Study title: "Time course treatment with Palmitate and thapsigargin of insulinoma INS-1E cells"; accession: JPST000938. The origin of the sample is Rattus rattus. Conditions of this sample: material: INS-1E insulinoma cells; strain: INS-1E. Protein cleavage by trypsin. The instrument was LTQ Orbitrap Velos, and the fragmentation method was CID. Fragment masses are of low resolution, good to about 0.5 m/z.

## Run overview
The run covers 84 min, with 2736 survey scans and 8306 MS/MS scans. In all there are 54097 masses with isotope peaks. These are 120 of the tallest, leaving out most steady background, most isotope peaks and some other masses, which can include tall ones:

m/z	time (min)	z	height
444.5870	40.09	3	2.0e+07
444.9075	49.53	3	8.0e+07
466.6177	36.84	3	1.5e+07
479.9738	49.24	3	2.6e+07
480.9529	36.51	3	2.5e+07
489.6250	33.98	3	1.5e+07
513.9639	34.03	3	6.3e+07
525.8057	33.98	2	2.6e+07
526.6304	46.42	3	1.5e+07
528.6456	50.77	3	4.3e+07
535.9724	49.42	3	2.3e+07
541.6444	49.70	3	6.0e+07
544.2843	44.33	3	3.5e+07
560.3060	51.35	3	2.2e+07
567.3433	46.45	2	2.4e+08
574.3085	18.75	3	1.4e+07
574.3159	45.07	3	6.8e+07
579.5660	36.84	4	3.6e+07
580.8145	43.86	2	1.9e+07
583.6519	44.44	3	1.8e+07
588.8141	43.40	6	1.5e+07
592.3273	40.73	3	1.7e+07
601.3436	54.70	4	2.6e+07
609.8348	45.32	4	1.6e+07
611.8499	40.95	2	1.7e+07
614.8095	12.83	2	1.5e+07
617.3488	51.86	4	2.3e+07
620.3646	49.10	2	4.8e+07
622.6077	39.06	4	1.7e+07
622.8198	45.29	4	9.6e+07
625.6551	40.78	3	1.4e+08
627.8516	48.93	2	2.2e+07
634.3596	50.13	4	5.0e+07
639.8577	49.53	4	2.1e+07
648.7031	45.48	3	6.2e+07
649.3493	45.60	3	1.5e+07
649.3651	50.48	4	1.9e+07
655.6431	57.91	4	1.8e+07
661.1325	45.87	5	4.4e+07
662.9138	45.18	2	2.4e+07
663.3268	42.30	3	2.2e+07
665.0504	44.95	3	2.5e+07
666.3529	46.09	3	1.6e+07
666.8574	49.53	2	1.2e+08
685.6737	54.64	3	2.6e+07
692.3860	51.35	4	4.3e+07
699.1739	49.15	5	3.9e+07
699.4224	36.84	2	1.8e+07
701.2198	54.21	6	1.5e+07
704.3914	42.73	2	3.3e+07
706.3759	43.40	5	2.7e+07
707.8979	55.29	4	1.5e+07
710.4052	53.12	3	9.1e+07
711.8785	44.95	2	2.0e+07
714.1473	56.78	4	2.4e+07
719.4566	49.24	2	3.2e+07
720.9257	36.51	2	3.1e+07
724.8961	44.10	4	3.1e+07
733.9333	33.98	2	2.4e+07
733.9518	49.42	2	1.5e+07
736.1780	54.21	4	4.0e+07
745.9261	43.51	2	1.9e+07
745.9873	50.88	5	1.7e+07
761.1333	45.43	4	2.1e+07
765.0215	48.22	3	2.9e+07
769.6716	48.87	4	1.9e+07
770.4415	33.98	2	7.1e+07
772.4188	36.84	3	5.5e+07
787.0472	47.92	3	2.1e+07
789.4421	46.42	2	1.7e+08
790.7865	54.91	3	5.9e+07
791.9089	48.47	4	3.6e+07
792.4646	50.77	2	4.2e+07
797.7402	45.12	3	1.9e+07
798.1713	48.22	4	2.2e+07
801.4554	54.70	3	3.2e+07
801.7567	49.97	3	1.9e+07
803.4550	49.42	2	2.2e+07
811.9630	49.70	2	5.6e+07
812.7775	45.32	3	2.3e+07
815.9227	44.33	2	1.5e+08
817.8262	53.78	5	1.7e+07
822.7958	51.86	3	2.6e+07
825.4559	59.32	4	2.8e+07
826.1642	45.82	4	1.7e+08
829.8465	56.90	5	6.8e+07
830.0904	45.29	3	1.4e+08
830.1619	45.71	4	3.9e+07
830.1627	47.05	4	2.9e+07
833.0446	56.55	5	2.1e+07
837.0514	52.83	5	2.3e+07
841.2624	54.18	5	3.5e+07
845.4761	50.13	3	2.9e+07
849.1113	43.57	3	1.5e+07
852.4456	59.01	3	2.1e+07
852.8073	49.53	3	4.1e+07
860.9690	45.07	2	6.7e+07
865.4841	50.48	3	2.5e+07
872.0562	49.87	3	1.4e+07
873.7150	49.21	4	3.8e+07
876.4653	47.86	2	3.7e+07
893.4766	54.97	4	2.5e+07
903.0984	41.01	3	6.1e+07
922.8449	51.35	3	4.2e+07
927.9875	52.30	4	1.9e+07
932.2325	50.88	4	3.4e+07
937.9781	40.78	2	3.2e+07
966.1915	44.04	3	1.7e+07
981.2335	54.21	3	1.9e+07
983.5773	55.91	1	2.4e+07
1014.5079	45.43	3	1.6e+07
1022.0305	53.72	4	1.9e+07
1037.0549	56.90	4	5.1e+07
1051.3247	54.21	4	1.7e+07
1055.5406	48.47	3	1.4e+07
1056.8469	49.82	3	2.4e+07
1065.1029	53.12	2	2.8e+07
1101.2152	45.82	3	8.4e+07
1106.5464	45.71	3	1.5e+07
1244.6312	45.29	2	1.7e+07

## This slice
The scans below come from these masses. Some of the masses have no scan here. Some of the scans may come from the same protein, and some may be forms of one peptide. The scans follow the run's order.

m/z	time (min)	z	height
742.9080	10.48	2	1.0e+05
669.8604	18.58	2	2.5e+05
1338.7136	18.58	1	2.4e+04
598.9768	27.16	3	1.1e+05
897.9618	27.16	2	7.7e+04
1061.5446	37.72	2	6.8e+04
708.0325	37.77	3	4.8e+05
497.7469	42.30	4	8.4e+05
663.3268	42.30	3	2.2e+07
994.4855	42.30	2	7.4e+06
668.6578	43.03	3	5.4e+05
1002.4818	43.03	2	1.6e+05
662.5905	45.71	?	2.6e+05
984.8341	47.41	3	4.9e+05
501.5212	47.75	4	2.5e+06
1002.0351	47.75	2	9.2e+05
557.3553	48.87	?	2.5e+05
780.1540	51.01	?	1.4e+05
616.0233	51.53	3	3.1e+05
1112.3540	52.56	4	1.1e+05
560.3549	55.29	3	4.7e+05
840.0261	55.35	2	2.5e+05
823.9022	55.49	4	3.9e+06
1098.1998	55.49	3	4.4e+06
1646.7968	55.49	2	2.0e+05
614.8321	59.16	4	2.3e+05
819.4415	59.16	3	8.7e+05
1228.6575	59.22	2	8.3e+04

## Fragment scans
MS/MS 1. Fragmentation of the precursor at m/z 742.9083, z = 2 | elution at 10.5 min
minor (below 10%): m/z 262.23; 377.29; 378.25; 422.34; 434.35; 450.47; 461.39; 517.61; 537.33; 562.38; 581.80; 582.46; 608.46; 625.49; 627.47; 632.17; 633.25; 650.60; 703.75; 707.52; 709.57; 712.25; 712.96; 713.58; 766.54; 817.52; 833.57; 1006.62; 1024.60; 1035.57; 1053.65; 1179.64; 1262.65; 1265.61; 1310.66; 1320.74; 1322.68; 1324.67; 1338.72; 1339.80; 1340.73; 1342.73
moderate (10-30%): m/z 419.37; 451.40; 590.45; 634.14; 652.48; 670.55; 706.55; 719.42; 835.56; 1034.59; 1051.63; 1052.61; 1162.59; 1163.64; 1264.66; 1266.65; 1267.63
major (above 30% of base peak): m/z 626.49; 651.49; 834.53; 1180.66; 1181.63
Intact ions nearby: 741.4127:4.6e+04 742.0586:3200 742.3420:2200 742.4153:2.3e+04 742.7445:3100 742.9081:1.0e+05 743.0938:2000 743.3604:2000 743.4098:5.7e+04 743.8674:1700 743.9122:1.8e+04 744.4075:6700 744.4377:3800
Candidate sequences: {"[iTRAQ8plex]-REEDAEK[iTRAQ8plex]": "possible"}
Source protein: U2 small nuclear RNA auxiliary factor 1 (U2af1, A0A8I6A5Q2, Rattus norvegicus), if the peptide is right
Marked peaks:
| m/z | ion |
|---|---|
| 434.35 | y1-17 |
| 451.40 | y1 |
| 461.39 | b1 |
| 590.45 | b2 |
| 651.49 | y3 |
| 652.48 | y3 iso1 |
| 719.42 | b3 |
| 766.54 | y4 |
| 817.52 | b4-17 |
| 834.53 | b4 |
| 835.56 | b4 iso1 |
| 1006.62 | y6-18 or a6 |
| 1024.60 | y6 |
| 1034.59 | b6 |
| 1035.57 | b6 iso1 |

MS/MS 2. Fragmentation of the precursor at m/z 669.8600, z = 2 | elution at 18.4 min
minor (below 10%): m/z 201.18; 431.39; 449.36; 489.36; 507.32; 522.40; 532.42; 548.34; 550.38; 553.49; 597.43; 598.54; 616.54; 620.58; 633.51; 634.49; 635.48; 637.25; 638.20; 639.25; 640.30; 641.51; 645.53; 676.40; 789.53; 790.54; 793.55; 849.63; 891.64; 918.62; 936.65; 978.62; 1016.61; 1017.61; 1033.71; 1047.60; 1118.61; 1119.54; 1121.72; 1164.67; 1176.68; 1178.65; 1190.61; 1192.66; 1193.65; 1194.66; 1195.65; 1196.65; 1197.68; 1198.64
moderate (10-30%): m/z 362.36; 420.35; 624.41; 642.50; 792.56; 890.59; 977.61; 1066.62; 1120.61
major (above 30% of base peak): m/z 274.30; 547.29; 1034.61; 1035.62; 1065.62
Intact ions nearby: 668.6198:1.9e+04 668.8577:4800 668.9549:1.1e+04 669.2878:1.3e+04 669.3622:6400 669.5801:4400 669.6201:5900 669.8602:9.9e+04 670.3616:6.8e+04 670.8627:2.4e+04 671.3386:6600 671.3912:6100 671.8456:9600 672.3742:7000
Candidate sequences: {"[iTRAQ8plex]-GSTLEGSEVR": "confident"}
Source protein: Eukaryotic translation initiation factor 2D (Eif2d, Q5PPG7, Rattus norvegicus)
Marked peaks:
| m/z | ion |
|---|---|
| 274.30 | y2 |
| 362.36 | b1 |
| 431.39 | b2-18 |
| 449.36 | b2 |
| 489.36 | y9^2 |
| 522.40 | a3 |
| 532.42 | b3-18 |
| 547.29 | y5 |
| 548.34 | y5 iso1 |
| 550.38 | b3 |
| 645.53 | b4-18 |
| 676.40 | y6 |
| 789.53 | y7 |
| 790.54 | y7 iso1 |
| 792.56 | b5 |
| 793.55 | b5 iso1 |
| 849.63 | b6 |
| 890.59 | y8 |
| 891.64 | y8 iso1 |
| 918.62 | b7-18 |
| 936.65 | b7 |
| 977.61 | y9 |
| 978.62 | y9 iso1 |
| 1047.60 | b8-18 |
| 1065.62 | b8 |
| 1066.62 | b8 iso1 |
| 1164.67 | b9 |

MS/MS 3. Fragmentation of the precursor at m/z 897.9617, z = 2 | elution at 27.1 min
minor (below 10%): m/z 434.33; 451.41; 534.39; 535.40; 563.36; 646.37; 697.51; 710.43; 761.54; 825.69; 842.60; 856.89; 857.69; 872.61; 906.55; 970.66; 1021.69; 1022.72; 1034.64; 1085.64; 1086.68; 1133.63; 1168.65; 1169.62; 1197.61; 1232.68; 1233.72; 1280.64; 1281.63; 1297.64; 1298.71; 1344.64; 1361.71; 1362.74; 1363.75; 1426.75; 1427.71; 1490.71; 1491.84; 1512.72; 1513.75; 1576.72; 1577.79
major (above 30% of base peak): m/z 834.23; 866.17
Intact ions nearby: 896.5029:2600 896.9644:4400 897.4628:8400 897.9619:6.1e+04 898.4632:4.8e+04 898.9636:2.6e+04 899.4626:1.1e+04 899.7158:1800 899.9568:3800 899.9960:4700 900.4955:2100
Candidate sequences: {"[iTRAQ8plex]-EEM[Oxidation]PVQYM[Oxidation]K[iTRAQ8plex]": "probable"}
Source protein: Beta-hexosaminidase subunit alpha (Hexa, Q641X3, Rattus norvegicus)
Marked peaks:
| m/z | ion |
|---|---|
| 451.41 | y1 |
| 563.36 | b2 |
| 710.43 | b3 |
| 906.55 | b5 |
| 1034.64 | b6 |
| 1085.64 | y6 |
| 1086.68 | y6 iso1 |
| 1197.61 | b7 |
| 1361.71 | y8 |

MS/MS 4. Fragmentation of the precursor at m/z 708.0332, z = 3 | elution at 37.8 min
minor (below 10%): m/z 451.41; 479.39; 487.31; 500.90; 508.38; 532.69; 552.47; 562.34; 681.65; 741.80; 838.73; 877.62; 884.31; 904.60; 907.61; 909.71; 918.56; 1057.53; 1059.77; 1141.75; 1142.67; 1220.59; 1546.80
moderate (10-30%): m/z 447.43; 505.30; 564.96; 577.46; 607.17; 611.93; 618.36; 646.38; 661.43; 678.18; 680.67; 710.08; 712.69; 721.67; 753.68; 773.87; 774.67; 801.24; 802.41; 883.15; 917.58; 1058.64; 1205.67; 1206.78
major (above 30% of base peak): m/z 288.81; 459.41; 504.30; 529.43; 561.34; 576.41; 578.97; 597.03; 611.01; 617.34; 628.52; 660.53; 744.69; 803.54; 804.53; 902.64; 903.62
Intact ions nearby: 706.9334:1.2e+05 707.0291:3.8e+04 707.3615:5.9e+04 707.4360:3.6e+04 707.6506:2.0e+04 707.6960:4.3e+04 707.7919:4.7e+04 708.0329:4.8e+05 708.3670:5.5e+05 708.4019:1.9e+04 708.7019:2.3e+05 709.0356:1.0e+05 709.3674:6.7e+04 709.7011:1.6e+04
Candidate sequences: {"[iTRAQ8plex]-RDPEDM[Oxidation]GVVVSLGTGNR": "confident"}
Source protein: Double-stranded RNA-specific adenosine deaminase (Adar, P55266, Rattus norvegicus)
Marked peaks:
| m/z | ion |
|---|---|
| 288.81 | b2^2 |
| 447.43 | y4 |
| 459.41 | b5^2 |
| 487.31 | y5-17 |
| 504.30 | y5 |
| 505.30 | y5 iso1 |
| 532.69 | b6^2 |
| 561.34 | b7^2 |
| 576.41 | b2 |
| 577.46 | b2 iso1 |
| 611.01 | b8^2 |
| 617.34 | y6 |
| 618.36 | y6 iso1 |
| 660.53 | b9^2 |
| 710.08 | b10^2 |
| 744.69 | b11-18^2 |
| 753.68 | b11^2 |
| 773.87 | y15^2 |
| 801.24 | b12-18^2 |
| 803.54 | y8 |
| 804.53 | y8 iso1 |
| 838.73 | b13^2 |
| 902.64 | y9 |
| 903.62 | y9 iso1 |
| 917.58 | b5 or b15^2 |
| 1058.64 | y11 |
| 1059.77 | y11 iso1 |
| 1205.67 | y12 |
| 1206.78 | y12 iso1 |
| 1220.59 | b8 |
| 1546.80 | y15 |

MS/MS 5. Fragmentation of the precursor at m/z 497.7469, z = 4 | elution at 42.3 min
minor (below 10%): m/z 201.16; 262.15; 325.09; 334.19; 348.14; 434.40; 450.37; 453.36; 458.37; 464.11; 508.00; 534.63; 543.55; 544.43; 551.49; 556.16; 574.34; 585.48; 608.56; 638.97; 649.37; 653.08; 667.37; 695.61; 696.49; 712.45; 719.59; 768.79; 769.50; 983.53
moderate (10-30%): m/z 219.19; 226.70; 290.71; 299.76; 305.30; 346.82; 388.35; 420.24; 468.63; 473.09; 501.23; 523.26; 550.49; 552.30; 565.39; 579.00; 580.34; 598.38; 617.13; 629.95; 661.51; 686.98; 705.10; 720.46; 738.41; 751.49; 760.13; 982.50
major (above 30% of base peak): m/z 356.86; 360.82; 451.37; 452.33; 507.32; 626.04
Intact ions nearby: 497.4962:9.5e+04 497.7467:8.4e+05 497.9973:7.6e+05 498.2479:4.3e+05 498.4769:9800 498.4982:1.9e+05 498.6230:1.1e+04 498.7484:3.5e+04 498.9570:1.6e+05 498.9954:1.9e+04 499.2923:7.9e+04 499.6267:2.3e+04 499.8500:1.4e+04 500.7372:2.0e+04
Candidate sequences: {"[iTRAQ8plex]-M[Oxidation]AGSAFDFENM[Oxidation]K[iTRAQ8plex]": "confident"}
Source protein: Rab GDP dissociation inhibitor alpha (Gdi1, P50398, Rattus norvegicus)
Marked peaks:
| m/z | ion |
|---|---|
| 299.76 | y2^2 |
| 356.86 | y3^2 |
| 451.37 | y1 |
| 523.26 | b2 |
| 552.30 | y6^2 or a3 |
| 565.39 | b8-18^2 |
| 574.34 | b8^2 |
| 580.34 | b3 |
| 598.38 | y2 |
| 626.04 | y7^2 |
| 629.95 | b9-18^2 |
| 638.97 | b9^2 |
| 649.37 | b4-18 |
| 661.51 | y8^2 |
| 667.37 | b4 |
| 686.98 | b10-18^2 |
| 705.10 | y9^2 |
| 712.45 | y3 |
| 720.46 | b5-18 |
| 738.41 | b5 |
| 768.79 | y11^2 |
| 982.50 | b7-18 |
| 983.53 | b7-18 iso1 |

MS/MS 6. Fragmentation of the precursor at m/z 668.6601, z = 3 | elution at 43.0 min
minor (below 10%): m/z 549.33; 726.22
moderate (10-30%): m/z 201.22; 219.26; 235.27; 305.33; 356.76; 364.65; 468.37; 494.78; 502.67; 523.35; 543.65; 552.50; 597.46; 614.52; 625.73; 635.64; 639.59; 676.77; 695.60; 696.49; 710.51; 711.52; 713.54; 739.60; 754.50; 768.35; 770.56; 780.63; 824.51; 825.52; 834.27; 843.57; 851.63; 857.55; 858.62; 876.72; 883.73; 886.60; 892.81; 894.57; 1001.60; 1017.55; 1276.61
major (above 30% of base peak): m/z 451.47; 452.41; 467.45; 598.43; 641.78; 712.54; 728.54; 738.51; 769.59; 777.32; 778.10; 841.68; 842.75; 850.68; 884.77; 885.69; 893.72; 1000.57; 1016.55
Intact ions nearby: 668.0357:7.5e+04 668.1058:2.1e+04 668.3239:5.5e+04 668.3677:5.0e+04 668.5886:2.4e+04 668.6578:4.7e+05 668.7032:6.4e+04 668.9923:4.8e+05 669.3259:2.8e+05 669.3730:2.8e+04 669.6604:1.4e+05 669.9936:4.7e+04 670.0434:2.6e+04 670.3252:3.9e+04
Against scan 5, this peptide measures about 16.00 Da heavier. The peaks in common include scan 5's b2, b5 and y1. Shifted by that mass: that scan's y2 to 614.52, y3 to 728.54.
Candidate sequences: {"[iTRAQ8plex]-M[Oxidation]AGSAFDFENM[Dioxidation]K[iTRAQ8plex]": "probable"}
Source protein: Rab GDP dissociation inhibitor alpha (Gdi1, P50398, Rattus norvegicus)
Marked peaks:
| m/z | ion |
|---|---|
| 451.47 | y1 |
| 523.35 | b2 |
| 552.50 | a3 |
| 597.46 | y2-17 |
| 614.52 | y2 |
| 710.51 | y3-18 or a5 |
| 711.52 | y3-17 |
| 728.54 | y3 |
| 738.51 | b5 |
| 739.60 | b5 iso1 |
| 777.32 | y11^2 or b11^2 |
| 857.55 | y4 |
| 858.62 | y4 iso1 |
| 885.69 | b6 |
| 886.60 | b6 iso1 |
| 1000.57 | b7 |
| 1001.60 | b7 iso1 |
| 1276.61 | b9 |

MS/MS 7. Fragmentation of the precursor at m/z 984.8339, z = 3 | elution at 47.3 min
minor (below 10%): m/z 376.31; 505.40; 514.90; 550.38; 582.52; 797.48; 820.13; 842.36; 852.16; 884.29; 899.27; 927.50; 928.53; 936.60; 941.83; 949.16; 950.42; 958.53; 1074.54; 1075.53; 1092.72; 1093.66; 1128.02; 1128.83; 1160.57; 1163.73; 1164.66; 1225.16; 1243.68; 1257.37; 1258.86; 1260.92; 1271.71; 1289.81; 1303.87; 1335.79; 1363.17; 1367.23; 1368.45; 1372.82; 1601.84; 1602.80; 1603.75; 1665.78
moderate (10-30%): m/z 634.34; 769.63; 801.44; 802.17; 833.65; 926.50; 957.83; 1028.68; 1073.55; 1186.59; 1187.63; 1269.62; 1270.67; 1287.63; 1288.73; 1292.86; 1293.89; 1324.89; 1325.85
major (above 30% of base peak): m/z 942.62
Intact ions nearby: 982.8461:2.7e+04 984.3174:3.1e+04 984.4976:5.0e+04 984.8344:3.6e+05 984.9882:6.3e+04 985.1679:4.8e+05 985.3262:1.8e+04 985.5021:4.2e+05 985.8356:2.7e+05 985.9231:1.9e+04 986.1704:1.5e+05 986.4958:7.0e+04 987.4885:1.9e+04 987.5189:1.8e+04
Candidate sequences: {"[iTRAQ8plex]-AEEYEFLTPM[Oxidation]EEAPK[iTRAQ8plex]GM[Oxidation]LAR": "confident"}
Source protein: Rho GDP-dissociation inhibitor 1 (Arhgdia, Q5XI73, Rattus norvegicus)
Marked peaks:
| m/z | ion |
|---|---|
| 376.31 | b1 |
| 505.40 | b2 |
| 582.52 | y8^2 |
| 634.34 | b3 |
| 797.48 | b4 |
| 833.65 | y12^2 |
| 884.29 | y13^2 |
| 926.50 | b5 |
| 927.50 | b5 iso1 |
| 1073.55 | b6 |
| 1074.54 | b6 iso1 |
| 1092.72 | y7 |
| 1093.66 | y7 iso1 |
| 1160.57 | y17^2 |
| 1163.73 | y8 |
| 1164.66 | y8 iso1 |
| 1186.59 | b7 |
| 1187.63 | b7 iso1 |
| 1269.62 | b8-18 |
| 1270.67 | b8-18 iso1 |
| 1287.63 | b8 |
| 1288.73 | b8 iso1 |
| 1292.86 | y9 |
| 1293.89 | y9 iso1 |
| 1665.78 | y12 |

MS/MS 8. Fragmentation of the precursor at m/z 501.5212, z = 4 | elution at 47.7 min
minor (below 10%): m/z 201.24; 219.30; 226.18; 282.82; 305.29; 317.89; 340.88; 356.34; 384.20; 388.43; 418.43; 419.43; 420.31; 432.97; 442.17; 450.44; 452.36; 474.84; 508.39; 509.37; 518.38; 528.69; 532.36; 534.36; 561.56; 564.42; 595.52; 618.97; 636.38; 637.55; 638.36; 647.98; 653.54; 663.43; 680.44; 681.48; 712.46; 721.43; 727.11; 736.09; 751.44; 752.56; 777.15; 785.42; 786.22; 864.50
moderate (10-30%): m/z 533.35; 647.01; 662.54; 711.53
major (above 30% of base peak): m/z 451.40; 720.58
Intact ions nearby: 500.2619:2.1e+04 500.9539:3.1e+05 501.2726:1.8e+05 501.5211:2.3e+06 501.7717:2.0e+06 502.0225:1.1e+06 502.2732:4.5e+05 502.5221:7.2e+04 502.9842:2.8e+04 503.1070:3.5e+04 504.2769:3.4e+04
Candidate sequences: {"[iTRAQ8plex]-DLFSDGHSEFLK[iTRAQ8plex]": "confident"}
Source protein: Protein disulfide-isomerase A3 (Pdia3, P11598, Rattus norvegicus)
Marked peaks:
| m/z | ion |
|---|---|
| 226.18 | y1^2 |
| 282.82 | y2^2 |
| 420.31 | b1 |
| 451.40 | y1 |
| 452.36 | y1 iso1 |
| 533.35 | b2 |
| 534.36 | b2 iso1 |
| 561.56 | y7^2 |
| 564.42 | y2 |
| 618.97 | y8^2 |
| 647.01 | b9^2 |
| 662.54 | y9^2 |
| 680.44 | b3 |
| 681.48 | b3 iso1 |
| 711.53 | y3 |
| 712.46 | y3 iso1 |
| 720.58 | b10^2 |
| 736.09 | y10^2 |
| 777.15 | b11^2 |

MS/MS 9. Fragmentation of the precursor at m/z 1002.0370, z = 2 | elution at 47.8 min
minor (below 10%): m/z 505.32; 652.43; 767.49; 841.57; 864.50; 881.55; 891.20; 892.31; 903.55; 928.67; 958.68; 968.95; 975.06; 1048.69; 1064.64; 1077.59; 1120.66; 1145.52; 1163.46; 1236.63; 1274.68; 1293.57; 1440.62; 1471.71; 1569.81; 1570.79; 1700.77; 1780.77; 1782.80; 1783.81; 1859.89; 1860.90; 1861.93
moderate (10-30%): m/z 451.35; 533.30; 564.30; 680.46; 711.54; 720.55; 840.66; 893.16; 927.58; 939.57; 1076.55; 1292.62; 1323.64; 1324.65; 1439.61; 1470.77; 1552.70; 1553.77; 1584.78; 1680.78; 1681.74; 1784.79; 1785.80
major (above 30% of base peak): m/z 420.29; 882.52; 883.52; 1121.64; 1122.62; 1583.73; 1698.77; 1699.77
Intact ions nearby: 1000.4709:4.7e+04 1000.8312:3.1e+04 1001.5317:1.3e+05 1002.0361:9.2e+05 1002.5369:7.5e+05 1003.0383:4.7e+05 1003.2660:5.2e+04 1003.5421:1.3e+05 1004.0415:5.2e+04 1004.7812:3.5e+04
Same neutral mass as scan 8, in a different charge state and at about the same time. The peaks in common include scan 8's b1, b2, b3, b10^2, y1, y2 and y3.
Candidate sequences: {"[iTRAQ8plex]-DLFSDGHSEFLK[iTRAQ8plex]": "confident"}
Source protein: Protein disulfide-isomerase A3 (Pdia3, P11598, Rattus norvegicus)
Marked peaks:
| m/z | ion |
|---|---|
| 420.29 | b1 |
| 451.35 | y1 |
| 505.32 | a2 |
| 533.30 | b2 |
| 564.30 | y2 |
| 652.43 | a3 |
| 680.46 | b3 |
| 711.54 | y3 |
| 720.55 | b10^2 |
| 767.49 | b4 |
| 840.66 | y4 |
| 841.57 | y4 iso1 |
| 864.50 | b5-18 |
| 882.52 | b5 |
| 883.52 | b5 iso1 |
| 927.58 | y5 |
| 928.67 | y5 iso1 |
| 939.57 | b6 |
| 1064.64 | y6 |
| 1076.55 | b7 |
| 1077.59 | b7 iso1 |
| 1121.64 | y7 |
| 1122.62 | y7 iso1 |
| 1145.52 | b8-18 |
| 1163.46 | b8 |
| 1236.63 | y8 |
| 1274.68 | b9-18 |
| 1292.62 | b9 |
| 1293.57 | b9 iso1 |
| 1323.64 | y9 |
| 1324.65 | y9 iso1 |
| 1439.61 | b10 |
| 1440.62 | b10 iso1 |
| 1470.77 | y10 |
| 1471.71 | y10 iso1 |
| 1552.70 | b11 |
| 1553.77 | b11 iso1 |
| 1583.73 | y11 |
| 1584.78 | y11 iso1 |

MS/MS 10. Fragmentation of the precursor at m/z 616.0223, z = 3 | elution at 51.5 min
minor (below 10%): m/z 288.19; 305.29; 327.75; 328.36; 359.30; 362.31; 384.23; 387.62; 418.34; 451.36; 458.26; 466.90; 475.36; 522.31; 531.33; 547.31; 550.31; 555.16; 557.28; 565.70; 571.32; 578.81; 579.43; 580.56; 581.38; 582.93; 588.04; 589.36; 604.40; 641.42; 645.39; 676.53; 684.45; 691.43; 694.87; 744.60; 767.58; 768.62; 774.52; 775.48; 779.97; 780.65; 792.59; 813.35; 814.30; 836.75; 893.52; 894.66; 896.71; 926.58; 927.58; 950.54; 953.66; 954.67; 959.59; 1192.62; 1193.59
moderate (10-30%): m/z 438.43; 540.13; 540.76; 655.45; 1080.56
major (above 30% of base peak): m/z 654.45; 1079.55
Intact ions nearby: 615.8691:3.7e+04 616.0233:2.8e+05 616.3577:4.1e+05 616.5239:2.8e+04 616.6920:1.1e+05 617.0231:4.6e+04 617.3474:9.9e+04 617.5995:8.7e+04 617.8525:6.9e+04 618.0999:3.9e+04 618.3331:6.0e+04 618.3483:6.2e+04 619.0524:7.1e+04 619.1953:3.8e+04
Candidate sequences: {"[iTRAQ8plex]-GLESTTGEIPVVAIR": "confident"}
Source protein: Protein disulfide-isomerase A3 (Pdia3, P11598, Rattus norvegicus)
Marked peaks:
| m/z | ion |
|---|---|
| 288.19 | y2 |
| 327.75 | y6^2 |
| 359.30 | y3 |
| 362.31 | b1 |
| 384.23 | y7^2 |
| 438.43 | b6-18^2 |
| 458.26 | y4 |
| 475.36 | b2 |
| 531.33 | b8-18^2 |
| 540.13 | b8^2 |
| 588.04 | b9-18^2 |
| 604.40 | b3 |
| 645.39 | b10^2 |
| 654.45 | y6 |
| 655.45 | y6 iso1 |
| 691.43 | b4 |
| 744.60 | b12^2 |
| 767.58 | y7 |
| 768.62 | y7 iso1 |
| 774.52 | b5-18 |
| 779.97 | b13^2 |
| 792.59 | b5 |
| 893.52 | b6 |
| 894.66 | b6 iso1 |
| 896.71 | y8 |
| 950.54 | b7 |
| 953.66 | y9 |
| 954.67 | y9 iso1 |
| 1079.55 | b8 |
| 1080.56 | b8 iso1 |
| 1192.62 | b9 |
| 1193.59 | b9 iso1 |

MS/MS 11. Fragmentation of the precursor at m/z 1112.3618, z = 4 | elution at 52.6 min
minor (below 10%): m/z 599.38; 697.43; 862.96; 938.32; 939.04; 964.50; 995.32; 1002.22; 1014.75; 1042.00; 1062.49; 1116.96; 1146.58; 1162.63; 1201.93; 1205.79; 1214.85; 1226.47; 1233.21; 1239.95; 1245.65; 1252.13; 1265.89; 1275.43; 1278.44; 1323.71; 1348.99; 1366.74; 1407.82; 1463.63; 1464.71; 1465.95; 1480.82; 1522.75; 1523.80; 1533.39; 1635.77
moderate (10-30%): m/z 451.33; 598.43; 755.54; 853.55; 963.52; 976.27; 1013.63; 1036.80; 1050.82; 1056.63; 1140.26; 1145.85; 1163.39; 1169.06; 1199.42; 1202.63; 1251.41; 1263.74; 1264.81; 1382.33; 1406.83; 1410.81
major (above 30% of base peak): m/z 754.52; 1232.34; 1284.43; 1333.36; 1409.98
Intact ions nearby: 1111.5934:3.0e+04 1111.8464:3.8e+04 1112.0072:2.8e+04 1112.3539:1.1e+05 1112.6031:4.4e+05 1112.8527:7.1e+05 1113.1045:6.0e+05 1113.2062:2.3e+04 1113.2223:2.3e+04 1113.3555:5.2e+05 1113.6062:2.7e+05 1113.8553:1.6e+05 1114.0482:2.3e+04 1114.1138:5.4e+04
Candidate sequences: {"EELNVVK[iTRAQ8plex]LYAHK[iTRAQ8plex]GDAVTVYTSGGNPILFELEK[iTRAQ8plex]": "unlikely", "[iTRAQ8plex]-EM[Oxidation]NELALSVVC[Carbamidomethyl]VFLSAVPLC[Carbamidomethyl]LILASYASIGHAVFK[iTRAQ8plex]": "unlikely"}
More than one sequence is compatible with the scan.
Source protein: Eukaryotic translation initiation factor 2D (Eif2d, Q5PPG7, Rattus norvegicus), if the peptide is right
Marked peaks (top candidate):
| m/z | ion |
|---|---|
| 451.33 | y1 |
| 598.43 | y7^2 |
| 976.27 | b21^3 |
| 995.32 | y22^3 or b22^3 |
| 1036.80 | y16^2 |
| 1406.83 | y9 |
| 1407.82 | y9 iso1 |

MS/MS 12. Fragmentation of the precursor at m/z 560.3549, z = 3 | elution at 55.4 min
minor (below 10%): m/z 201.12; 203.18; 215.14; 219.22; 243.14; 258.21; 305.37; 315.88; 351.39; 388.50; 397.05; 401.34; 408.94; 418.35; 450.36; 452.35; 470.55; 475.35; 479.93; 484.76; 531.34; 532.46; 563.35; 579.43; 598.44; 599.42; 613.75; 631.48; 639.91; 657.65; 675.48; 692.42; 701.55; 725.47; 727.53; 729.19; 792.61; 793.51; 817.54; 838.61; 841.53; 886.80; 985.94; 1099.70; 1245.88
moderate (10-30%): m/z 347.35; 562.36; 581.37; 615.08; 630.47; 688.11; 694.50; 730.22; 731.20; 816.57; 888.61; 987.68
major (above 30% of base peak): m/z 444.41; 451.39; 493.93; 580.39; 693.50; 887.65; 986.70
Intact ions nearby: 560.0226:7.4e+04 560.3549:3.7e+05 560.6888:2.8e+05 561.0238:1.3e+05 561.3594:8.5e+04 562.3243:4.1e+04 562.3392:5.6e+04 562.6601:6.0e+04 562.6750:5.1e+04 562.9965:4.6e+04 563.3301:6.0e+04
Candidate sequences: {"[iTRAQ8plex]-LLVADAVIEK[iTRAQ8plex]": "confident"}
Source protein: tryptophan--tRNA ligase (Wars2, F1M8H2, Rattus norvegicus)
Marked peaks:
| m/z | ion |
|---|---|
| 347.35 | y3^2 |
| 408.94 | b5^2 |
| 418.35 | b1 |
| 444.41 | b6^2 |
| 451.39 | y1 |
| 452.35 | y1 iso1 |
| 493.93 | b7^2 |
| 531.34 | b2 |
| 562.36 | y2-18 |
| 580.39 | y2 |
| 581.37 | y2 iso1 |
| 615.08 | b9^2 |
| 630.47 | b3 |
| 675.48 | y3-18 |
| 693.50 | y3 |
| 694.50 | y3 iso1 |
| 701.55 | b4 |
| 792.61 | y4 |
| 793.51 | y4 iso1 |
| 816.57 | b5 |
| 817.54 | b5 iso1 |
| 887.65 | b6 |
| 888.61 | b6 iso1 |
| 986.70 | b7 |
| 987.68 | b7 iso1 |
| 1099.70 | b8 |

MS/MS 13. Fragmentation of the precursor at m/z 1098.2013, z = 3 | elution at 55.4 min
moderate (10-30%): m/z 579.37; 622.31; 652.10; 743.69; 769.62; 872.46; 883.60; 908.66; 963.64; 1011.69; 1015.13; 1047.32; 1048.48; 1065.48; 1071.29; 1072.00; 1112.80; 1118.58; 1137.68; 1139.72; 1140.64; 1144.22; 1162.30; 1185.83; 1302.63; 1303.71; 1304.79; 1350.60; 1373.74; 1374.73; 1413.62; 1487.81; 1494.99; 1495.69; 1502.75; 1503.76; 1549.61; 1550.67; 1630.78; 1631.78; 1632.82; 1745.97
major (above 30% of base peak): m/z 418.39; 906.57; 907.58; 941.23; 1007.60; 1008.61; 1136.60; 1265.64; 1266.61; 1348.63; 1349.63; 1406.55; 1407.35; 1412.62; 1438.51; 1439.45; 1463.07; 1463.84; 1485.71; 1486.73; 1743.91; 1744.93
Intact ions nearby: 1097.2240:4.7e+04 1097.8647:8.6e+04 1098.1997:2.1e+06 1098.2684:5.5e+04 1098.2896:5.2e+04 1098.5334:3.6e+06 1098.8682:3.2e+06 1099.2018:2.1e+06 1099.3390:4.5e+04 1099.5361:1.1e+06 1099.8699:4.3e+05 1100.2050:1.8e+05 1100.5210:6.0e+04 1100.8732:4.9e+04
Candidate sequences: {"[iTRAQ8plex]-IGFFNQQYAEQLHM[Oxidation]EETPTEYLQR": "confident"}
Source protein: ATP-binding cassette sub-family F member 1 (Abcf1, Q6MG08, Rattus norvegicus)
Marked peaks:
| m/z | ion |
|---|---|
| 418.39 | b1 |
| 579.37 | y4 |
| 622.31 | b3 |
| 652.10 | b8^2 |
| 769.62 | b4 |
| 872.46 | b12^2 |
| 883.60 | b5 |
| 906.57 | y7 |
| 907.58 | y7 iso1 |
| 941.23 | b13^2 |
| 1007.60 | y8 |
| 1008.61 | y8 iso1 |
| 1011.69 | b6 |
| 1118.58 | y9-18 |
| 1136.60 | y9 |
| 1137.68 | y9 iso1 |
| 1139.72 | b7 |
| 1140.64 | b7 iso1 |
| 1265.64 | y10 |
| 1266.61 | y10 iso1 |
| 1302.63 | b8 |
| 1348.63 | b20-18^2 |
| 1373.74 | b9 |
| 1374.73 | b9 iso1 |
| 1412.62 | y11 |
| 1413.62 | y11 iso1 |
| 1438.51 | y23^2 |
| 1486.73 | b22-18^2 |
| 1495.69 | b22^2 |
| 1502.75 | b10 |
| 1503.76 | b10 iso1 |
| 1549.61 | y12 |
| 1630.78 | b11 |
| 1631.78 | b11 iso1 |
| 1743.91 | b12 |
| 1744.93 | b12 iso1 |

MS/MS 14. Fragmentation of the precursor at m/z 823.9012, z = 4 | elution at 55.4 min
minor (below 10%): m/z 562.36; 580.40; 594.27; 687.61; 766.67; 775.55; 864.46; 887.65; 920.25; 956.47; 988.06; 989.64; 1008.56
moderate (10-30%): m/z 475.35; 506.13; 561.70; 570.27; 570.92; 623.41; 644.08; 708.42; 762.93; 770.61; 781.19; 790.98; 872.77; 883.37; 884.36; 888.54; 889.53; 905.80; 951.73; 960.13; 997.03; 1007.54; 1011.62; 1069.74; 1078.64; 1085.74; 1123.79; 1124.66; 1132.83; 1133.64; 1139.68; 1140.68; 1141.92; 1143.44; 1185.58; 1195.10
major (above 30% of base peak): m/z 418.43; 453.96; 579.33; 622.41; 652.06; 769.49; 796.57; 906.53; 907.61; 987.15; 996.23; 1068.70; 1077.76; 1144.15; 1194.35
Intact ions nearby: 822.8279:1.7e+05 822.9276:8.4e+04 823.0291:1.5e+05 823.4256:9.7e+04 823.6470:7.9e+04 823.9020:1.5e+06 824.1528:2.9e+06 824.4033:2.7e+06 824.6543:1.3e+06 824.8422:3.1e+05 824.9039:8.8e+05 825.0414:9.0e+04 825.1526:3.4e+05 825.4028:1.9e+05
Same neutral mass as scan 13, in a different charge state and at about the same time. The peaks in common include that scan's b4, b6, b7, b8^2, b12^2, y4, y7 and y8.
Candidate sequences: {"[iTRAQ8plex]-IGFFNQQYAEQLHM[Oxidation]EETPTEYLQR": "confident"}
Source protein: ATP-binding cassette sub-family F member 1 (Abcf1, Q6MG08, Rattus norvegicus)
Marked peaks:
| m/z | ion |
|---|---|
| 418.43 | b1 |
| 453.96 | y7^2 |
| 475.35 | b2 |
| 562.36 | y4-17 |
| 579.33 | y4 |
| 580.40 | y4 iso1 |
| 622.41 | b3 |
| 623.41 | b3 iso1 |
| 652.06 | b8^2 |
| 708.42 | y5 |
| 769.49 | b4 |
| 770.61 | b4 iso1 |
| 775.55 | y12^2 |
| 872.77 | b12^2 |
| 906.53 | y7 |
| 907.61 | y7 iso1 |
| 996.23 | y16^2 |
| 1007.54 | y8 |
| 1008.56 | y8 iso1 |
| 1011.62 | b6 |
| 1077.76 | y17^2 |
| 1139.68 | b7 |
| 1140.68 | b7 iso1 |
| 1194.35 | b17^2 |

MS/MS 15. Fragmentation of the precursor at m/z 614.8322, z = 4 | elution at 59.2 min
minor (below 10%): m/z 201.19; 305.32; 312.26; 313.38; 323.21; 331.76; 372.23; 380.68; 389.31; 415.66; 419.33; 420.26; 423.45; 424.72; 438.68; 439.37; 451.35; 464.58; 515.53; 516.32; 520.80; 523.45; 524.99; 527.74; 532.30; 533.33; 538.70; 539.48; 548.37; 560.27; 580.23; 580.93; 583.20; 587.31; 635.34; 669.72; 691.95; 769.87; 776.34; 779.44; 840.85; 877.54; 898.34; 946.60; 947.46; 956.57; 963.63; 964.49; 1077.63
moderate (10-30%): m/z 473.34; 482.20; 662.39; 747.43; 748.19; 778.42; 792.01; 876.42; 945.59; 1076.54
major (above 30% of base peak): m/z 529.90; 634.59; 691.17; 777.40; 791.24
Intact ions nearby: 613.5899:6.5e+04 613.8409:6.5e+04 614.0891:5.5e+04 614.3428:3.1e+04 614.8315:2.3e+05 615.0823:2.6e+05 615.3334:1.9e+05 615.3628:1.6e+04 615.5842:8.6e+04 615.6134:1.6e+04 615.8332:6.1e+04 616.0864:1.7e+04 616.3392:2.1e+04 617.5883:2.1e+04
Candidate sequences: {"[iTRAQ8plex]-NNEDVSIIPPLFTVSVDHR": "confident"}
Source protein: Translocon-associated protein subunit delta (Ssr4, Q07984, Rattus norvegicus)
Marked peaks:
| m/z | ion |
|---|---|
| 312.26 | y2 |
| 389.31 | b4^2 |
| 419.33 | b1 |
| 420.26 | b1 iso1 |
| 482.20 | b6^2 |
| 516.32 | b2-17 |
| 533.33 | b2 |
| 634.59 | y11^2 |
| 662.39 | b3 |
| 691.17 | y12^2 |
| 747.43 | y13^2 |
| 777.40 | b4 |
| 778.42 | b4 iso1 |
| 791.24 | y14^2 |
| 876.42 | b5 |
| 877.54 | b5 iso1 |
| 963.63 | b6 |
| 964.49 | b6 iso1 |
| 1076.54 | b7 |
| 1077.63 | b7 iso1 |

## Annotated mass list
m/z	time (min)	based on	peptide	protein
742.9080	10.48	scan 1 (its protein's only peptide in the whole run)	[iTRAQ8plex]-REEDAEK[iTRAQ8plex] (uncertain)	U2af1, if the peptide is right (rests on one peptide)
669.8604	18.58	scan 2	[iTRAQ8plex]-GSTLEGSEVR	Eif2d
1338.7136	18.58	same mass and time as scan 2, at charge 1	[iTRAQ8plex]-GSTLEGSEVR	Eif2d
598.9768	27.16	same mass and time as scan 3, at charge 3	[iTRAQ8plex]-EEM[Oxidation]PVQYM[Oxidation]K[iTRAQ8plex]	Hexa
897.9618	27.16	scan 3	[iTRAQ8plex]-EEM[Oxidation]PVQYM[Oxidation]K[iTRAQ8plex]	Hexa
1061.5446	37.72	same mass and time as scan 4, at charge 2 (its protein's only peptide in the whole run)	[iTRAQ8plex]-RDPEDM[Oxidation]GVVVSLGTGNR	Adar (rests on one peptide)
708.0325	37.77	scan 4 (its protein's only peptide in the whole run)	[iTRAQ8plex]-RDPEDM[Oxidation]GVVVSLGTGNR	Adar (rests on one peptide)
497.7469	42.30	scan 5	[iTRAQ8plex]-M[Oxidation]AGSAFDFENM[Oxidation]K[iTRAQ8plex]	Gdi1
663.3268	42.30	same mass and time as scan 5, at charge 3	[iTRAQ8plex]-M[Oxidation]AGSAFDFENM[Oxidation]K[iTRAQ8plex]	Gdi1
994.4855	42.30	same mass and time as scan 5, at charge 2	[iTRAQ8plex]-M[Oxidation]AGSAFDFENM[Oxidation]K[iTRAQ8plex]	Gdi1
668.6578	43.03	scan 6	[iTRAQ8plex]-M[Oxidation]AGSAFDFENM[Dioxidation]K[iTRAQ8plex]	Gdi1
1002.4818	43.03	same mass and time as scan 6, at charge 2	[iTRAQ8plex]-M[Oxidation]AGSAFDFENM[Dioxidation]K[iTRAQ8plex]	Gdi1
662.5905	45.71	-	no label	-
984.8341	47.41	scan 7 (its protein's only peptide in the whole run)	[iTRAQ8plex]-AEEYEFLTPM[Oxidation]EEAPK[iTRAQ8plex]GM[Oxidation]LAR	Arhgdia (rests on one peptide)
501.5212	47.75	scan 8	[iTRAQ8plex]-DLFSDGHSEFLK[iTRAQ8plex]	Pdia3
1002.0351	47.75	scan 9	[iTRAQ8plex]-DLFSDGHSEFLK[iTRAQ8plex]	Pdia3
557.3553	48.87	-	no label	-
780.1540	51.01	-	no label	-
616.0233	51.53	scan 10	[iTRAQ8plex]-GLESTTGEIPVVAIR	Pdia3
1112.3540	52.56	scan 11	EELNVVK[iTRAQ8plex]LYAHK[iTRAQ8plex]GDAVTVYTSGGNPILFELEK[iTRAQ8plex] (only a guess)	Eif2d, if the peptide is right
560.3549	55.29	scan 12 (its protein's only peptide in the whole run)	[iTRAQ8plex]-LLVADAVIEK[iTRAQ8plex]	Wars2 (rests on one peptide)
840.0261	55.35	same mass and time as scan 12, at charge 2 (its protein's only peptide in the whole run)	[iTRAQ8plex]-LLVADAVIEK[iTRAQ8plex]	Wars2 (rests on one peptide)
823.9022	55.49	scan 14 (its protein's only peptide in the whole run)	[iTRAQ8plex]-IGFFNQQYAEQLHM[Oxidation]EETPTEYLQR	Abcf1 (rests on one peptide)
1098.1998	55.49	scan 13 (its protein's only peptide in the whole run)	[iTRAQ8plex]-IGFFNQQYAEQLHM[Oxidation]EETPTEYLQR	Abcf1 (rests on one peptide)
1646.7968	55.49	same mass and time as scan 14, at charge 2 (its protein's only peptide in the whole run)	[iTRAQ8plex]-IGFFNQQYAEQLHM[Oxidation]EETPTEYLQR	Abcf1 (rests on one peptide)
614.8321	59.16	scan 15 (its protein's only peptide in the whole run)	[iTRAQ8plex]-NNEDVSIIPPLFTVSVDHR	Ssr4 (rests on one peptide)
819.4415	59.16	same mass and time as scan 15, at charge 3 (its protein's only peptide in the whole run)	[iTRAQ8plex]-NNEDVSIIPPLFTVSVDHR	Ssr4 (rests on one peptide)
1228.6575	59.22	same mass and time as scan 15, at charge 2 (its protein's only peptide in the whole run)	[iTRAQ8plex]-NNEDVSIIPPLFTVSVDHR	Ssr4 (rests on one peptide)

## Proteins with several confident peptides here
- Scans 8, 9 and 10: 2 peptides of Protein disulfide-isomerase A3 (Pdia3, P11598, Rattus norvegicus). These scans cover residues 162-173 and 315-329 of its 505 residues.